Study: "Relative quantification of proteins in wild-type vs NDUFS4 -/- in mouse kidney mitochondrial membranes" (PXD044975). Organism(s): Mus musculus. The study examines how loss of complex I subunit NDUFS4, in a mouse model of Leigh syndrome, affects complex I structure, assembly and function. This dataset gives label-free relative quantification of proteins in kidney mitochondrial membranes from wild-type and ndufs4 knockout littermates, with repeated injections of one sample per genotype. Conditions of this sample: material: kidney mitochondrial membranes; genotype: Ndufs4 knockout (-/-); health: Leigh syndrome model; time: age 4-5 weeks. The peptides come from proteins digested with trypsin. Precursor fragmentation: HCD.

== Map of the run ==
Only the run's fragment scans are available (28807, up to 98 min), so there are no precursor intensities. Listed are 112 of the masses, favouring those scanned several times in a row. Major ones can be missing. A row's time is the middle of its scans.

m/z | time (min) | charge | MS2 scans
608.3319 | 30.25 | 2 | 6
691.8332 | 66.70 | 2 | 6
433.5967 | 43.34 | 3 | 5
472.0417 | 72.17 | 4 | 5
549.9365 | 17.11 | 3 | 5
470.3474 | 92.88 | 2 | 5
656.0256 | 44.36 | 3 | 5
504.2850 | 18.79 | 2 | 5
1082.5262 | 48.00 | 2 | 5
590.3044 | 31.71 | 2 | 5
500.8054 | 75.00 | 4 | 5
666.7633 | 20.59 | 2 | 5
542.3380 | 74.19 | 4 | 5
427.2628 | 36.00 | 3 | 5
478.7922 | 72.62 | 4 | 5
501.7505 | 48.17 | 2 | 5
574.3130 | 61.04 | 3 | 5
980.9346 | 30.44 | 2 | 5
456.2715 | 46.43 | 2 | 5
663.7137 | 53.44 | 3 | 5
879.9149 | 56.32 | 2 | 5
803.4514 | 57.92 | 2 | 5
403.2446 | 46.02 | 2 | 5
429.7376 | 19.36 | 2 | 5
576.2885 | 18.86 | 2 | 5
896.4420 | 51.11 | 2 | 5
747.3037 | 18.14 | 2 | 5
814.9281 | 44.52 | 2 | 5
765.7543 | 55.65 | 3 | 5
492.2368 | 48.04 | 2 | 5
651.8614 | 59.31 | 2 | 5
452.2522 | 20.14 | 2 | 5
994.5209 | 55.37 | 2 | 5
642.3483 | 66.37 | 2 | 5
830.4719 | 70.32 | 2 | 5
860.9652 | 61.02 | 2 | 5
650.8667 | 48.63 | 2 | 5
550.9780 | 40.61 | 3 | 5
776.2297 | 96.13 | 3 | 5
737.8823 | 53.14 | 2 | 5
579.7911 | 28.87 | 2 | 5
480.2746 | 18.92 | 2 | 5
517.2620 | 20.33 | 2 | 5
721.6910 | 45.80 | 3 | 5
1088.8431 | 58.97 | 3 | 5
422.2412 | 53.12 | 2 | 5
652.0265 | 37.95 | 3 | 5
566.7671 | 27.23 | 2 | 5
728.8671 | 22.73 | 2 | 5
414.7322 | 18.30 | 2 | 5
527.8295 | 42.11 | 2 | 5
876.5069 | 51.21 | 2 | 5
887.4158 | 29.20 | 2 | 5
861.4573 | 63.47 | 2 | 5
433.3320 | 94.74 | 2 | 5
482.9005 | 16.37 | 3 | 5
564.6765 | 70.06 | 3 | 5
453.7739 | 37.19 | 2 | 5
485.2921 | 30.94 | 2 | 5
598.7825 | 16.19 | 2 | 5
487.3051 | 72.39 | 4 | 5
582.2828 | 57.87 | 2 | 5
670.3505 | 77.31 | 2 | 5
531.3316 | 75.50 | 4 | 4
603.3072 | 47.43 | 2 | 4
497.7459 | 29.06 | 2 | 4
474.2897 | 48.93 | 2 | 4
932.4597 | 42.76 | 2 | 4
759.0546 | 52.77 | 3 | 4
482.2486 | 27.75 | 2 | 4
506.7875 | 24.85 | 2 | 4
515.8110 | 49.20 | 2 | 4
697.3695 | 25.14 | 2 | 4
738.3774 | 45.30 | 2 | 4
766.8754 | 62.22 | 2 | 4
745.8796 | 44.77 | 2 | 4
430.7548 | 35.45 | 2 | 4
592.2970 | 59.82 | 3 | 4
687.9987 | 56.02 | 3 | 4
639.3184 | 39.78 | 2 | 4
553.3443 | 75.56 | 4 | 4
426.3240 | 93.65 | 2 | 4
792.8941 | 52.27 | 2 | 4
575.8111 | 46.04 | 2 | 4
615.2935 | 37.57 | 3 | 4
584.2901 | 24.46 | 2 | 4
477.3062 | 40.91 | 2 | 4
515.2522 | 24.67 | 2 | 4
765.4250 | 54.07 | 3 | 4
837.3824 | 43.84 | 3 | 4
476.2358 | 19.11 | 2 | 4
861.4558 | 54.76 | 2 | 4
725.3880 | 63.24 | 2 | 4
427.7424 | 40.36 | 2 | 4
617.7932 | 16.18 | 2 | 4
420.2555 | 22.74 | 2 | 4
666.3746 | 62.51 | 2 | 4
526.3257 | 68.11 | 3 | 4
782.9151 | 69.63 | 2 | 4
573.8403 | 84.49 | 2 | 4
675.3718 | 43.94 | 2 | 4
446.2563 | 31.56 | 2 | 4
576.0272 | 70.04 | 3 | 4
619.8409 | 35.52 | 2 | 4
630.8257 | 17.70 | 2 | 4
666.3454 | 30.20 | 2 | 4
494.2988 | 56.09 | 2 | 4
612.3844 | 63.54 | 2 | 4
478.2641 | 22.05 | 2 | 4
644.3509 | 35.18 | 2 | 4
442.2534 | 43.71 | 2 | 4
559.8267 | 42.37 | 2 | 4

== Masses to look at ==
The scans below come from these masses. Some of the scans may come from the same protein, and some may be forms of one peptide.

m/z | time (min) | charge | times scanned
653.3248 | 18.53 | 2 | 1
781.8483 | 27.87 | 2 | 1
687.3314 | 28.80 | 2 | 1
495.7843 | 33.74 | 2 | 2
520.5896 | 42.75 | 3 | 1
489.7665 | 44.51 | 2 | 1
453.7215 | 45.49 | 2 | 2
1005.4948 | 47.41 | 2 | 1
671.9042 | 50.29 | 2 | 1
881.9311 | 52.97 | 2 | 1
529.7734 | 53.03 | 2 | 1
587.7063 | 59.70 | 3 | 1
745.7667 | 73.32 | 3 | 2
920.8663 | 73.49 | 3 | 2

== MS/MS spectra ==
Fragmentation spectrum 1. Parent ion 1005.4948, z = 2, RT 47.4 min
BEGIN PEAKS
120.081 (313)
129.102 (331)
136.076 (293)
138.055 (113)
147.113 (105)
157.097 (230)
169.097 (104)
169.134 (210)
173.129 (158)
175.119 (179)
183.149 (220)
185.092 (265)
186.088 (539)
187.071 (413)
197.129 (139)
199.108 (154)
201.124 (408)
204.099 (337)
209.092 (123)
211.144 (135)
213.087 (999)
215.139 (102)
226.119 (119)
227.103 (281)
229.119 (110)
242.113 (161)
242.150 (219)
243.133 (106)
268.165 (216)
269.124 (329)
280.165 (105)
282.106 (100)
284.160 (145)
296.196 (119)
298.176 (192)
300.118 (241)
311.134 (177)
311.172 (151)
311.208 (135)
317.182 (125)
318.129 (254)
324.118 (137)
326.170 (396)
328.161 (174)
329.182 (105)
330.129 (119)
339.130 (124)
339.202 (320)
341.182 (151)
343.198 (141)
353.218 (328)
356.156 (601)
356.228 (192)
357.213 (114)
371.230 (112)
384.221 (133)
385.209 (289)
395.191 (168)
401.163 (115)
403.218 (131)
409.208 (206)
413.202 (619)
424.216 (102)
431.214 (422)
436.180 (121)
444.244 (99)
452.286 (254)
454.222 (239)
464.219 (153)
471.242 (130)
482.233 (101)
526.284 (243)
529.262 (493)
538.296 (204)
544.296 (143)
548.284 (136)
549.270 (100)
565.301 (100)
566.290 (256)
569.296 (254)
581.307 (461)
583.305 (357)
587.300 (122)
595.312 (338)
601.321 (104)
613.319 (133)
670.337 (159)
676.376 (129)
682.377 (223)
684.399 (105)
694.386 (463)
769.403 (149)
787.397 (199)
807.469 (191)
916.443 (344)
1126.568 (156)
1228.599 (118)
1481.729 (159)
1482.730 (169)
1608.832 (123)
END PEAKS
Fragment annotation:
b4	356.156
y2-H2O	186.088
y5	529.262
y2-NH3	187.071
y2	204.099
imm(F)	120.081
b2	185.092
b6	566.290
a2	157.097
a6	538.296
a4	328.161
b14+i	1482.730
b3	242.113
b14	1481.729
b6-H2O	548.284
y3	317.182
b4-NH3	339.130
b5-NH3	436.180
b6-NH3	549.270
Assignment: SPGNPLPDKELGFEPDIQG (fairly high, 90%)
From: Barttin (Bsnd, Q8VIM4)

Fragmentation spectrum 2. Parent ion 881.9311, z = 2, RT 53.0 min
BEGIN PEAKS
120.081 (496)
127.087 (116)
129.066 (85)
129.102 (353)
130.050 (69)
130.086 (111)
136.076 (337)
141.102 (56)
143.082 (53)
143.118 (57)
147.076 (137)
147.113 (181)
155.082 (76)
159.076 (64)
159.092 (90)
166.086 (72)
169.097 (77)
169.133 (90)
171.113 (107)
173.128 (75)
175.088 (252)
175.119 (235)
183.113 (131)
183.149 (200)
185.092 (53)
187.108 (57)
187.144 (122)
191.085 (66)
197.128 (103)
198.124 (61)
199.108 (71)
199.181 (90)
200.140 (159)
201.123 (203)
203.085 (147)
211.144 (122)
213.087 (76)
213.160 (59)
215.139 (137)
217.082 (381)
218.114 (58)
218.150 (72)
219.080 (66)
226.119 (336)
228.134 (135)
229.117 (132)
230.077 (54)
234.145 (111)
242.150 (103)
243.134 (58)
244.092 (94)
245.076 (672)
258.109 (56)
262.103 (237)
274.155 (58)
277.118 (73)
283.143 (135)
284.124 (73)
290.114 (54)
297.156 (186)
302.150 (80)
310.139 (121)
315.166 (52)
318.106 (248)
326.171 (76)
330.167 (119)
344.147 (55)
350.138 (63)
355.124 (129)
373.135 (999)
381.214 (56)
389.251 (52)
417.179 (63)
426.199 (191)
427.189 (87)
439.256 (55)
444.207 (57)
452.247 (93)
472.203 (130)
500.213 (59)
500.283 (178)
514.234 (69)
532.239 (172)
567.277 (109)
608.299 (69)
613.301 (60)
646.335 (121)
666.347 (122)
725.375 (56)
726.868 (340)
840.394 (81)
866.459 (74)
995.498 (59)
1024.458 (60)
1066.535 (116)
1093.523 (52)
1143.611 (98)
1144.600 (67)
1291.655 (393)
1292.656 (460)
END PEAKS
Fragment annotation:
b3	373.135
b2	245.076
imm(F)	120.081
y12+i	1292.656
y12	1291.655
a2	217.082
y1-H2O	129.102
int PQAE	426.199
int PQA	297.156
y1	147.113
b4	472.203
b3-H2O	355.124
y6	666.347
y12(2+)	646.335
int ESI	330.167
y10	1066.535
y1-NH3	130.086
y2	234.145
y5	567.277
y4	452.247
y8	866.459
y9	995.498
a4	444.207
y3	381.214
Assignment: DEQVPQAESIVDAFSK (high, 99%)
From: Alpha-aminoadipic semialdehyde synthase, mitochondrial (Aass, Q99K67)

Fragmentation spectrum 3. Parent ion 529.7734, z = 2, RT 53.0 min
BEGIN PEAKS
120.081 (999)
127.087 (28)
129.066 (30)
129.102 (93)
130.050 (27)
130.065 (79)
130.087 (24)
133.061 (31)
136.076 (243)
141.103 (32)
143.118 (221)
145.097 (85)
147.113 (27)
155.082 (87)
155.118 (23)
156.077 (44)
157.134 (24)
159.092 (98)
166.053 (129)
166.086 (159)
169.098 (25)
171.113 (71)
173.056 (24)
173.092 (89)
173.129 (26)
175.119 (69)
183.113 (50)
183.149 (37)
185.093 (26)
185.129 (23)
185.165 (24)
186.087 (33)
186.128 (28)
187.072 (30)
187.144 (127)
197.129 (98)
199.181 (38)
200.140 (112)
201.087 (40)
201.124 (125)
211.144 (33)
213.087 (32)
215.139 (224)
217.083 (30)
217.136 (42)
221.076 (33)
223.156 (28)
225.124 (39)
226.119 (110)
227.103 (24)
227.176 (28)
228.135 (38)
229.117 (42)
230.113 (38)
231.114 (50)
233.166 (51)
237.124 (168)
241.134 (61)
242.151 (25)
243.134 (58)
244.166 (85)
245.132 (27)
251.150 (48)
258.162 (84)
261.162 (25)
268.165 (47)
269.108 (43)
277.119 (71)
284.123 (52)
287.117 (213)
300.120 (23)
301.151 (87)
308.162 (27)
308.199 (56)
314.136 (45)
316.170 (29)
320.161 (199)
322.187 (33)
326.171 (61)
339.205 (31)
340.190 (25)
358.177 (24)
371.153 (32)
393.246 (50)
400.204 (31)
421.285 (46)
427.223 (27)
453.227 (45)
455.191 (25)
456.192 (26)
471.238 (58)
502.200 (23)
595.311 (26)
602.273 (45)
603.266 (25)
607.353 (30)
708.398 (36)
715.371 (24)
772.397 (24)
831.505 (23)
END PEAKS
Fragment annotation:
a2	215.139
y2	287.117
b3-H2O	326.171
b2	243.134
y4	471.238
y4-H2O	453.227
y5	602.273
y2-H2O	269.108
b2-H2O	225.124
y3	400.204
y6	715.371
Assignment: ELTLMALHM (fairly high, 90%)
From: NADH-ubiquinone oxidoreductase chain 4 (Mtnd4, P03911)

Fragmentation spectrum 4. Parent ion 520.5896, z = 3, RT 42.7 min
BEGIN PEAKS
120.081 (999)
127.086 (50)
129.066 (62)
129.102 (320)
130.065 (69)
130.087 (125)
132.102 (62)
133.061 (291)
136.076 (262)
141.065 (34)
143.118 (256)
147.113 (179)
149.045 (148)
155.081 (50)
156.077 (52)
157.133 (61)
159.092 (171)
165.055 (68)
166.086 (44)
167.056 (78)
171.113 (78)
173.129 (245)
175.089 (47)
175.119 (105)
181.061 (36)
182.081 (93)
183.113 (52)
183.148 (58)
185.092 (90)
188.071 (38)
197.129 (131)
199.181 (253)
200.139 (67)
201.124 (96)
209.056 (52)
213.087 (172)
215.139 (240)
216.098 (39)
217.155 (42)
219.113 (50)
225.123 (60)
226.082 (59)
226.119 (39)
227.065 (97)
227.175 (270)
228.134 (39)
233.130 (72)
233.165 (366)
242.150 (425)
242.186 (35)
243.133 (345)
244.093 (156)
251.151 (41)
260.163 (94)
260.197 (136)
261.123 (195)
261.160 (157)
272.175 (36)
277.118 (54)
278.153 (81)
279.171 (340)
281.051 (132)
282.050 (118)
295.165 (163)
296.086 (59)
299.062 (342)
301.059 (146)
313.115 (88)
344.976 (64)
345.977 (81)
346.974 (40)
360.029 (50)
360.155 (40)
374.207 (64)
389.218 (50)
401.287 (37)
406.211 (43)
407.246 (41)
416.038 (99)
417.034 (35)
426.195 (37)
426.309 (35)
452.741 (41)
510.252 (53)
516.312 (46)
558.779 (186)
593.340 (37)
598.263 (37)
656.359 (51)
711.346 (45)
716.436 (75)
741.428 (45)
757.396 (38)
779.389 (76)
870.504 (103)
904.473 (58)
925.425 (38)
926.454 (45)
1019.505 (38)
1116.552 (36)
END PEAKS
Fragment annotation:
imm(F)	120.081
y1-H2O	129.102
y2-NH3	261.123
y9(2+)	558.779
y1	147.113
b2	244.093
y1-NH3	130.087
b2-NH3	227.065
b3-H2O	313.115
y2	278.153
b2-H2O	226.082
y7	904.473
y8(2+)	510.252
y5	656.359
int PDFTHI	711.346
y3	406.211
y7(2+)	452.741
int PDF	360.155
a2	216.098
y8	1019.505
y6	757.396
int PDFTH	598.263
b4-H2O	426.195
y9	1116.552
Assignment: DQSLPDFTHIQMK (high, 99%)
From: Barttin (Bsnd, Q8VIM4)

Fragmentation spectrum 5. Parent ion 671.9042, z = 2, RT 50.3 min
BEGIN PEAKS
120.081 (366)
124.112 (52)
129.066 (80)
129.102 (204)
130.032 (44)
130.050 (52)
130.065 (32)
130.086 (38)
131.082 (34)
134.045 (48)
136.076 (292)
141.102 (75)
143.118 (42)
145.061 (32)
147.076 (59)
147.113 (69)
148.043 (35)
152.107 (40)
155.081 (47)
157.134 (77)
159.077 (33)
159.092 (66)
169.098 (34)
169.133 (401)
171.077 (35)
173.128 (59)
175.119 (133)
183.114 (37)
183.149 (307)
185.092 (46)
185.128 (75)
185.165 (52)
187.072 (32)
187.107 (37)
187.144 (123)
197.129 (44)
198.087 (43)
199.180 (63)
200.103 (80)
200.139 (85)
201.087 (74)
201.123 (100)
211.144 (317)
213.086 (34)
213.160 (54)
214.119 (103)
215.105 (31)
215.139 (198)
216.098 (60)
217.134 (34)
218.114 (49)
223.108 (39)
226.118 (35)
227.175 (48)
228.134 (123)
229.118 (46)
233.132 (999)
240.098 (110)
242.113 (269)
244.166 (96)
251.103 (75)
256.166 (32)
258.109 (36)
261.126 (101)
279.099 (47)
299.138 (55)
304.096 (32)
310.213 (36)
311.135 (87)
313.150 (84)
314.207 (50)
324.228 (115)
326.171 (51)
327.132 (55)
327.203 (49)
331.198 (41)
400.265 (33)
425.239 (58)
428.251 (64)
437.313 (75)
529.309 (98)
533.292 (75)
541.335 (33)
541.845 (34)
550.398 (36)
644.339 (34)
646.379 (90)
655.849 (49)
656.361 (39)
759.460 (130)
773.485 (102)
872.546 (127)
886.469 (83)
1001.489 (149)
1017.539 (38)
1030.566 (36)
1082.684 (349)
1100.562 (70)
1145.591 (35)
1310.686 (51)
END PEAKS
Fragment annotation:
a2	233.132
y10	1082.684
y1-H2O	129.102
y7	759.460
y8	872.546
int IPL	324.228
b2	261.126
y2	244.166
y6	646.379
y5	533.292
int IPLI	437.313
y1	147.113
b2-CH4SO	197.129
y3	331.198
y1-NH3	130.086
int PLILL	550.398
y10(2+)	541.845
Assignment: M[+15.9949]IPLILLTTSPK (high, 99%)
From: NADH-ubiquinone oxidoreductase chain 4 (Mtnd4, P03911)

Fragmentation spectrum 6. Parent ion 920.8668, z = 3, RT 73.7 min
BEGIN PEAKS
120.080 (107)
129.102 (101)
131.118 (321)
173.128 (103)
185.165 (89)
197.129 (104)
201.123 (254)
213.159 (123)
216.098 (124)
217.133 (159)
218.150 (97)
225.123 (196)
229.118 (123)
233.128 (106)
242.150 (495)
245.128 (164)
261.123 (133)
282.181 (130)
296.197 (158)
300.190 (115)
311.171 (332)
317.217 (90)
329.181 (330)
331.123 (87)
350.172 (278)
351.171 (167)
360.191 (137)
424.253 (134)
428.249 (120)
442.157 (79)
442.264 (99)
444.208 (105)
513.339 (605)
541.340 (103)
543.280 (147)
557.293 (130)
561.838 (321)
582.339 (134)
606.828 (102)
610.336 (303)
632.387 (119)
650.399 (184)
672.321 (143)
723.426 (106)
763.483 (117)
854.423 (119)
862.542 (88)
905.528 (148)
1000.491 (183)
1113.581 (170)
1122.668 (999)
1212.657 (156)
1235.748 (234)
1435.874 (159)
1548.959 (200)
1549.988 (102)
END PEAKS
Fragment annotation:
y10	1122.668
y5	513.339
b2	242.150
b3-H2O	311.171
b3	329.181
y10(2+)	561.838
int PYVLH	610.336
y2-NH3	201.123
y11	1235.748
y14	1548.959
b2-NH3	225.123
y6	650.399
b9	1000.491
b10	1113.581
y13	1435.874
int PVV	296.197
b11	1212.657
int PYV	360.191
b4-H2O	424.253
int PY	261.123
int QS	216.098
int VE	229.118
int LV	213.159
int QSLV	428.249
y7	763.483
y3-NH3	300.190
int PY-CO	233.128
int VESQ	444.208
int PV	197.129
b5	541.340
y1-H2O	129.102
b4	442.264
y2	218.150
y3	317.217
int LV-CO	185.165
y8	862.542
int SQD	331.123
Assignment: LQSLVESQDLVISLLPYVLHPVVAK (high, 99%)
From: Alpha-aminoadipic semialdehyde synthase, mitochondrial (Aass, Q99K67)

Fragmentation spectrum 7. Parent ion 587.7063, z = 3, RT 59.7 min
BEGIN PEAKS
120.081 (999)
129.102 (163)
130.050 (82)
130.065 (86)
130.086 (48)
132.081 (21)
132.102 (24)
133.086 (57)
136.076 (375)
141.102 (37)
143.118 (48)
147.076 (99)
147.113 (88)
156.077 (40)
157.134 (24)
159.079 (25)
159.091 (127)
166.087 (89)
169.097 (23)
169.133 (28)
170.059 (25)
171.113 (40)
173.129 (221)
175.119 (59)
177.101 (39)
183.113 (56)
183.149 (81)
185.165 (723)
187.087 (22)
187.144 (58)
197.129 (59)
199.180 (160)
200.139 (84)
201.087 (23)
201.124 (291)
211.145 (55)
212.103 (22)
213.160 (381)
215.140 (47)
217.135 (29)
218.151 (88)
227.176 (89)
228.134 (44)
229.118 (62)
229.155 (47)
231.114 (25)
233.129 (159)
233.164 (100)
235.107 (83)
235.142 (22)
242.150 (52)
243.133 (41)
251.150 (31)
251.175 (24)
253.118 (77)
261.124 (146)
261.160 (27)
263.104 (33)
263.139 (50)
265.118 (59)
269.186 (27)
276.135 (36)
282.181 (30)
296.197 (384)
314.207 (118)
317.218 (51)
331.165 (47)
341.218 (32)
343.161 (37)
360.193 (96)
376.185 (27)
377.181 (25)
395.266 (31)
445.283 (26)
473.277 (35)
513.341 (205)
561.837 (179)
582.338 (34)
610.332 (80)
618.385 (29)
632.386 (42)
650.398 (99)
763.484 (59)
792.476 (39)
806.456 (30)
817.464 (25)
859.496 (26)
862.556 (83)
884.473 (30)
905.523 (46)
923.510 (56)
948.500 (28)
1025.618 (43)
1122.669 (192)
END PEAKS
Relative to scan 6, the neutral mass is about 999.48 Da lighter. The peaks in common include scan 6's y2, y3, y5, y6, y7, y8, y10 and y10(2+).
Fragment annotation:
a2	185.165
int PVV	296.197
b2	213.160
imm(Y)	136.076
y2-NH3	201.124
y5	513.341
y10	1122.669
y10(2+)	561.837
y1-H2O	129.102
int ISL	314.207
y6	650.398
int PYV	360.193
y2	218.151
y1	147.113
y2-H2O	200.139
y8	862.556
int PYVLH	610.332
y7	763.484
y3	317.218
y1-NH3	130.086
y9	1025.618
int LPYV	473.277
b4-H2O	395.266
y11(2+)	618.385
Assignment: LVISLLPYVLHPVVAK (high, 99%)
From: Alpha-aminoadipic semialdehyde synthase, mitochondrial (Aass, Q99K67)

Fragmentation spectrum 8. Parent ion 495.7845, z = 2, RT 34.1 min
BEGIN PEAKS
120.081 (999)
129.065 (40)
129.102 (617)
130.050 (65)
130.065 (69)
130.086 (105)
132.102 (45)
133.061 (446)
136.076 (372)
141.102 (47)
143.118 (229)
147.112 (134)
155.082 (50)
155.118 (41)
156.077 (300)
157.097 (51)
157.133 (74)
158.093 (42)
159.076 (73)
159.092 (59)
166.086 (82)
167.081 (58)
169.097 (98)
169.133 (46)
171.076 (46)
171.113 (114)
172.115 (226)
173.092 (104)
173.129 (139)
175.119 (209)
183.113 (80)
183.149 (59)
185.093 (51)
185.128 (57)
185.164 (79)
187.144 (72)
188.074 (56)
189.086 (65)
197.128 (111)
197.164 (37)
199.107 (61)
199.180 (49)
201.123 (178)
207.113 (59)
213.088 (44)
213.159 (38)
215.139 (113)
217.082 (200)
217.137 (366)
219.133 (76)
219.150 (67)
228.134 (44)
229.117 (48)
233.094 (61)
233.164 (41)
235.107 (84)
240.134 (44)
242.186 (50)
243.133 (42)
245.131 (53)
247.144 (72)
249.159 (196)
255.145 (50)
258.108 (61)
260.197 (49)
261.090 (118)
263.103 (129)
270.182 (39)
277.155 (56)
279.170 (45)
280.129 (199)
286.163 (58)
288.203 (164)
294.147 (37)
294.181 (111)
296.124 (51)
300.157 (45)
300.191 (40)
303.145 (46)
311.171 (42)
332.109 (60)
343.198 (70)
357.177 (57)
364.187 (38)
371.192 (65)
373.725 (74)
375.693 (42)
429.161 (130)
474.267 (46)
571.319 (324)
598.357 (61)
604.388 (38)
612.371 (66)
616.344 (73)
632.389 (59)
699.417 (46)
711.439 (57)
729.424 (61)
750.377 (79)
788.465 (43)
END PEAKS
Fragment annotation:
imm(F)	120.081
y1	133.061
y2	280.129
y2-NH3	263.103
b6	612.371
b7	711.439
b2	242.186
y4-H2O	474.267
Assignment: IKAEGIVFN (low, 40%)
From: Alpha-aminoadipic semialdehyde synthase, mitochondrial (Aass, Q99K67), if the peptide is right

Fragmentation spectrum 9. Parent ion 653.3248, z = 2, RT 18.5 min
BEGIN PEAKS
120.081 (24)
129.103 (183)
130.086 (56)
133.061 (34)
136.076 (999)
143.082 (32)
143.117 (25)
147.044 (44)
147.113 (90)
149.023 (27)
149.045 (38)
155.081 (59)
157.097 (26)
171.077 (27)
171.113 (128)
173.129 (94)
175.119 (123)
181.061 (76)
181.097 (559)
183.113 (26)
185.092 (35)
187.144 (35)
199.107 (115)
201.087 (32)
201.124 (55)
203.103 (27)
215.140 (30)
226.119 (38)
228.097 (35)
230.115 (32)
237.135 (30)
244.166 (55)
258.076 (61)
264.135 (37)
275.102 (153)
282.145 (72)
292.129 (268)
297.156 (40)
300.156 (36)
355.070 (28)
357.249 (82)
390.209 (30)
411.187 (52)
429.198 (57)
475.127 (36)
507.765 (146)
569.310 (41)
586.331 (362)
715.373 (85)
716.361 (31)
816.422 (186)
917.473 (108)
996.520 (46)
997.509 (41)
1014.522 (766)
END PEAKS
Fragment annotation:
imm(Y)	136.076
y9	1014.522
int PT-H2O	181.097
y5	586.331
b2	292.129
y7	816.422
b2-NH3	275.102
y9(2+)	507.765
int PT-CO	171.113
y1	175.119
int PT	199.107
y8	917.473
y6	715.373
int PTT-H2O	282.145
int PTTE	429.198
y9-H2O	996.520
y5-NH3	569.310
int QP	226.119
a2	264.135
int PTT	300.156
int TT-H2O	185.092
y3	390.209
int TT	203.103
Assignment: YQPTTEPVSQR (high, 99%)
From: CKLF-like MARVEL transmembrane domain-containing protein 4 (Cmtm4, Q8CJ61)

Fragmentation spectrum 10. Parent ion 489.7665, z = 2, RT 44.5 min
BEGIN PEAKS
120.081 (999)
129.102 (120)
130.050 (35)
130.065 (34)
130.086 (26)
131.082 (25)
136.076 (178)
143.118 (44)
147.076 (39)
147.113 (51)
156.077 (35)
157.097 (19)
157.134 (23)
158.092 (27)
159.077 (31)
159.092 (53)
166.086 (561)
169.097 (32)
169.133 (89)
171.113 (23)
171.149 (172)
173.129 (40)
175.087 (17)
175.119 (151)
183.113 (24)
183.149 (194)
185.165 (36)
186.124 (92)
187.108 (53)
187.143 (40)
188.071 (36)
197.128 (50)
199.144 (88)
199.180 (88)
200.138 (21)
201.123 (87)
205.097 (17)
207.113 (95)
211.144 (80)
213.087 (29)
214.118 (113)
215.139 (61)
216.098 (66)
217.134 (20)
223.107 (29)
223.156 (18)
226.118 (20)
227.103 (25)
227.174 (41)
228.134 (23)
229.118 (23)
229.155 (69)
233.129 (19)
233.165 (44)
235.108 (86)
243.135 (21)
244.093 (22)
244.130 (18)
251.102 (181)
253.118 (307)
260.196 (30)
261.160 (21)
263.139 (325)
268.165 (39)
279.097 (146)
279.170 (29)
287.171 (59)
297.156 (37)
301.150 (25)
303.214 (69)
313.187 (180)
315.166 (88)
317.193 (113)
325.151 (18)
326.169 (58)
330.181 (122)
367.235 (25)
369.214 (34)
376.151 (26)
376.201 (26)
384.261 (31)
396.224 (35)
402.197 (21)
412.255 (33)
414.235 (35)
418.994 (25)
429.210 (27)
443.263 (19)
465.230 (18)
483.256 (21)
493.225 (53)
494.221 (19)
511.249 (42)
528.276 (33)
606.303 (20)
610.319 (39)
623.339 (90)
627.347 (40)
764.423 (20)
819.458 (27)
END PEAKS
Fragment annotation:
imm(F)	120.081
y1	166.086
y2	253.118
b3	313.187
a2	171.149
int GGV	214.118
int NVT	315.166
b2	199.144
y2-H2O	235.108
int TGG	216.098
b7	627.347
b7-NH3	610.319
int NVT-H2O	297.156
int VNVT	414.235
b4	412.255
a4	384.261
int GGVS	301.150
int GVS-H2O	226.118
int GVS	244.130
Assignment: VVNVTGGVSF (high, 99%)
From: Alpha-aminoadipic semialdehyde synthase, mitochondrial (Aass, Q99K67)

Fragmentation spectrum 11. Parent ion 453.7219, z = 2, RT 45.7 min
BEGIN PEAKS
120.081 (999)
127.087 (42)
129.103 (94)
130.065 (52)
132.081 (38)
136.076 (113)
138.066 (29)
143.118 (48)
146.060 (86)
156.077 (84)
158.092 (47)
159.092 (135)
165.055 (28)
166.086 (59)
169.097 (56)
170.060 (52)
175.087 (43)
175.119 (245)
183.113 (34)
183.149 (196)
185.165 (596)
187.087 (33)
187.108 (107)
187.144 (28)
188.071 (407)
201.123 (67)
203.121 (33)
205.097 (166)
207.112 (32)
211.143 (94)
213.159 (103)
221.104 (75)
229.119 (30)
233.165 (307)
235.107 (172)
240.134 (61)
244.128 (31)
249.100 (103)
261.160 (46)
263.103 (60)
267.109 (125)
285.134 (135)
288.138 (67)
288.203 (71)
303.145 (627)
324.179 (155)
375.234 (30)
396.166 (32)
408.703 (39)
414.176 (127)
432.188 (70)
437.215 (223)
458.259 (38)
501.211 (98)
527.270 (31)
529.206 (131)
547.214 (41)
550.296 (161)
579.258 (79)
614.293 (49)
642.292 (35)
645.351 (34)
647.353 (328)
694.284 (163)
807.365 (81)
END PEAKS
Fragment annotation:
imm(F)	120.081
y2	303.145
a2	185.165
y5	694.284
y2-H2O	285.134
int DFEH	529.206
y3-H2O	414.176
b2	213.159
y6	807.365
y4	579.258
y3	432.188
y1	166.086
Assignment: VLDFEHF (high, 99%)
From: Myosin light polypeptide 6 (Myl6, Q60605)

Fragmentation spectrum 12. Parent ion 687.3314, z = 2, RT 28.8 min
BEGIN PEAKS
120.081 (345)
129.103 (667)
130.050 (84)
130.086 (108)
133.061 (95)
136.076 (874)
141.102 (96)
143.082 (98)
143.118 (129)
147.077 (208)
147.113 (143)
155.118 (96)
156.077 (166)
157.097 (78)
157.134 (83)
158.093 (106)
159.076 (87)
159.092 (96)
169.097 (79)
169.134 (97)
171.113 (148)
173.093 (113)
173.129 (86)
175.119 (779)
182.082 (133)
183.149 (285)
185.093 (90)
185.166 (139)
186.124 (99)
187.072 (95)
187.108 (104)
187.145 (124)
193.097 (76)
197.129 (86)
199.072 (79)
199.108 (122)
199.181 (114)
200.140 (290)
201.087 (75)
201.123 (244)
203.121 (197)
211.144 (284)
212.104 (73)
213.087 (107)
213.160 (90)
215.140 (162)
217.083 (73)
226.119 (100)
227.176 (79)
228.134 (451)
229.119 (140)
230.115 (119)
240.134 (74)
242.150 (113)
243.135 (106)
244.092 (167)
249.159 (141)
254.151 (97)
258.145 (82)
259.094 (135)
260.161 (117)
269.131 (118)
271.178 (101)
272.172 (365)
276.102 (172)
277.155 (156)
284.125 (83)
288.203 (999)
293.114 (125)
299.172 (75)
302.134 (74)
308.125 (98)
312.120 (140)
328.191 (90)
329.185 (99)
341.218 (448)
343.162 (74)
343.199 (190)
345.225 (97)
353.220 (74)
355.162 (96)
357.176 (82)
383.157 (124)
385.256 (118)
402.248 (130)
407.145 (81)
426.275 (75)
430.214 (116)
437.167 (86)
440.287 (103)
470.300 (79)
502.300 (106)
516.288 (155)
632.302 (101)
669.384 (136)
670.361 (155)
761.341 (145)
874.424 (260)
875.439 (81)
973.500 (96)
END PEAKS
Fragment annotation:
y1	175.119
y8	874.424
y7	761.341
b3-H2O	312.120
b2	259.094
b4-H2O	383.157
y1-NH3	158.093
y6	632.302
y9	973.500
a3	302.134
Assignment: EEAAVLEAGEEAR (fairly high, 85%)
From: Myosin-14 (Myh14, Q6URW6)

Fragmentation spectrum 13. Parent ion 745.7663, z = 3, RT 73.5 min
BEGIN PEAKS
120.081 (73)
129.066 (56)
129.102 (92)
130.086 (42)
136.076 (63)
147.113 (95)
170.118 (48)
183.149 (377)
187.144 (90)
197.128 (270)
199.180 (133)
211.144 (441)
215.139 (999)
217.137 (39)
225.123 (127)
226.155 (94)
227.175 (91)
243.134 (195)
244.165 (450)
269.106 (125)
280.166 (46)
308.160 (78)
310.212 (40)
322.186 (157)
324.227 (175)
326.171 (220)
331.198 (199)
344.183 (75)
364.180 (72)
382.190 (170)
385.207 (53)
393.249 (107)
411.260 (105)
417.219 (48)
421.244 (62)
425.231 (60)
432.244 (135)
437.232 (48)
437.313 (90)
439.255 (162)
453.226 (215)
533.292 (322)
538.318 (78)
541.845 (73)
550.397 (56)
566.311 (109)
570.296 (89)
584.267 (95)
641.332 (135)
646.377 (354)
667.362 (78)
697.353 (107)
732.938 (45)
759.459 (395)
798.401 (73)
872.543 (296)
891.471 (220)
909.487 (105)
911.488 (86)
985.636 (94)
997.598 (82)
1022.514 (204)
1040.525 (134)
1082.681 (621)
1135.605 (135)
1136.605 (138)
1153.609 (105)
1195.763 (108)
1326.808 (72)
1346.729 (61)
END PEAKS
Against scan 5, the neutral mass is about 892.48 Da heavier. Recurring here: scan 5's y2, y3, y5, y6, y7, y8, y10 and y10(2+). Moved by the same mass: that scan's b2 to 1153.609 (b10 here).
Fragment annotation:
a2	215.139
y10	1082.681
y2	244.165
int IP	211.144
y7	759.459
int IP-CO	183.149
y6	646.377
y5	533.292
y8	872.543
b3-H2O	326.171
b8-H2O	891.471
int MALH	453.226
b9-H2O	1022.514
y3	331.198
b2	243.134
int IPL	324.227
int LHM	382.190
b4-H2O	439.255
int ALH	322.186
b10-H2O+i	1136.605
b6-H2O	641.332
b10-H2O	1135.605
y4	432.244
b9	1040.525
int LI-CO	199.180
b2-H2O	225.123
int HM	269.106
y11	1195.763
b10	1153.609
b8	909.487
y1	147.113
y9	985.636
y2-H2O	226.155
y1-H2O	129.102
int LI	227.175
int IPLI	437.313
b5-H2O	570.296
b3	344.183
y10(2+)	541.845
y12	1326.808
int PLILL	550.397
int TLMA	417.219
y1-NH3	130.086
Assignment: ELTLMALHMIPLILLTTSPK (high, 99%)
From: NADH-ubiquinone oxidoreductase chain 4 (Mtnd4, P03911)

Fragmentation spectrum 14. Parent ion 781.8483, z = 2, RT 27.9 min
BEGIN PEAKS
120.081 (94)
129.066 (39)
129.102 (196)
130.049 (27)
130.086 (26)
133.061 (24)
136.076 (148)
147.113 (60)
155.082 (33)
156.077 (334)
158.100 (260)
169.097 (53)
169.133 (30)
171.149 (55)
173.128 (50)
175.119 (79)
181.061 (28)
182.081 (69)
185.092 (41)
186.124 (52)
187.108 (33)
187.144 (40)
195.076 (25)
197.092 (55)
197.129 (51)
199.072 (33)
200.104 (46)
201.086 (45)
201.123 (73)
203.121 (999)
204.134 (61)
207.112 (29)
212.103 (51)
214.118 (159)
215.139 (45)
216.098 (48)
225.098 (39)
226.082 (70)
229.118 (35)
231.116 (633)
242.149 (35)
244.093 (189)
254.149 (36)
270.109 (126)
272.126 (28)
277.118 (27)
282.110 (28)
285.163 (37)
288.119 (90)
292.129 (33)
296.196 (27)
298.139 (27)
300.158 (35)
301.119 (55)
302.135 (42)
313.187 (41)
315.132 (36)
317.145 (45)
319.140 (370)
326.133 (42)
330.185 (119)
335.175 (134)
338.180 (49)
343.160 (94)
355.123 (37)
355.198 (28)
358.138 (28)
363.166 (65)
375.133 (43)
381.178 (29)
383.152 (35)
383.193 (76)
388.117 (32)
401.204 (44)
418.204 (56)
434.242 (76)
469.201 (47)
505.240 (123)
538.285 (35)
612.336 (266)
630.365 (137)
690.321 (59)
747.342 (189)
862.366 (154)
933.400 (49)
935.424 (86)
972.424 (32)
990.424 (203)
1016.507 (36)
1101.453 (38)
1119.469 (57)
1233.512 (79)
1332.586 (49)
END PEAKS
Fragment annotation:
a2	203.121
b2	231.116
y2	319.140
y1	156.077
y10	990.424
y7	747.342
int NE	244.093
int VN	214.118
y8	862.366
imm(Y)	136.076
y4	505.240
b3	330.185
int VNE	343.160
y12	1233.512
int NE-H2O	226.082
y6	690.321
y11	1119.469
y3	418.204
int SV-H2O	169.097
int VN-CO	186.124
y13	1332.586
y9	933.400
int QS	216.098
int VVN	313.187
int GA	129.066
y11-H2O	1101.453
int SV	187.108
y10-H2O	972.424
int DGGQ	358.138
Assignment: MVVNEGADGGQSVYH (high, 99%)
From: Adenosine 5'-monophosphoramidase HINT1 (Hint1, P70349)

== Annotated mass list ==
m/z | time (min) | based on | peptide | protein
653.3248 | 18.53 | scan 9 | YQPTTEPVSQR | Cmtm4
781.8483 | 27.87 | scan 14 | MVVNEGADGGQSVYH | Hint1
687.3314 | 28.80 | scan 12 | EEAAVLEAGEEAR | Myh14
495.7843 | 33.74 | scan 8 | IKAEGIVFN (only a guess) | Aass, if the peptide is right
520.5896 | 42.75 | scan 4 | DQSLPDFTHIQMK | Bsnd
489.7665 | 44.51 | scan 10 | VVNVTGGVSF | Aass
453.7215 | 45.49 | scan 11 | VLDFEHF | Myl6
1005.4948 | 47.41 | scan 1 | SPGNPLPDKELGFEPDIQG | Bsnd
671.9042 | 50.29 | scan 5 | M[+15.9949]IPLILLTTSPK | Mtnd4
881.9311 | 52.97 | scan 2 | DEQVPQAESIVDAFSK | Aass
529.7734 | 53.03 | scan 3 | ELTLMALHM | Mtnd4
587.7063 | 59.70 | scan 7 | LVISLLPYVLHPVVAK | Aass
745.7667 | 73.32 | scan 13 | ELTLMALHMIPLILLTTSPK | Mtnd4
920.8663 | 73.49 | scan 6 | LQSLVESQDLVISLLPYVLHPVVAK | Aass

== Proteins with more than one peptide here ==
- Scans 1 and 4: 2 peptides of Barttin (Bsnd, Q8VIM4). These scans cover residues 105-117 and 289-307 of its 307 residues.
- Scans 2, 6, 7 and 10: 4 peptides of Alpha-aminoadipic semialdehyde synthase, mitochondrial (Aass, Q99K67). These scans cover residues 540-564, 673-682 and 805-820 of its 926 residues. Scan 8 may belong here too.
- Scans 3, 5 and 13: 3 peptides of NADH-ubiquinone oxidoreductase chain 4 (Mtnd4, P03911). These scans cover residues 433-452 of its 459 residues.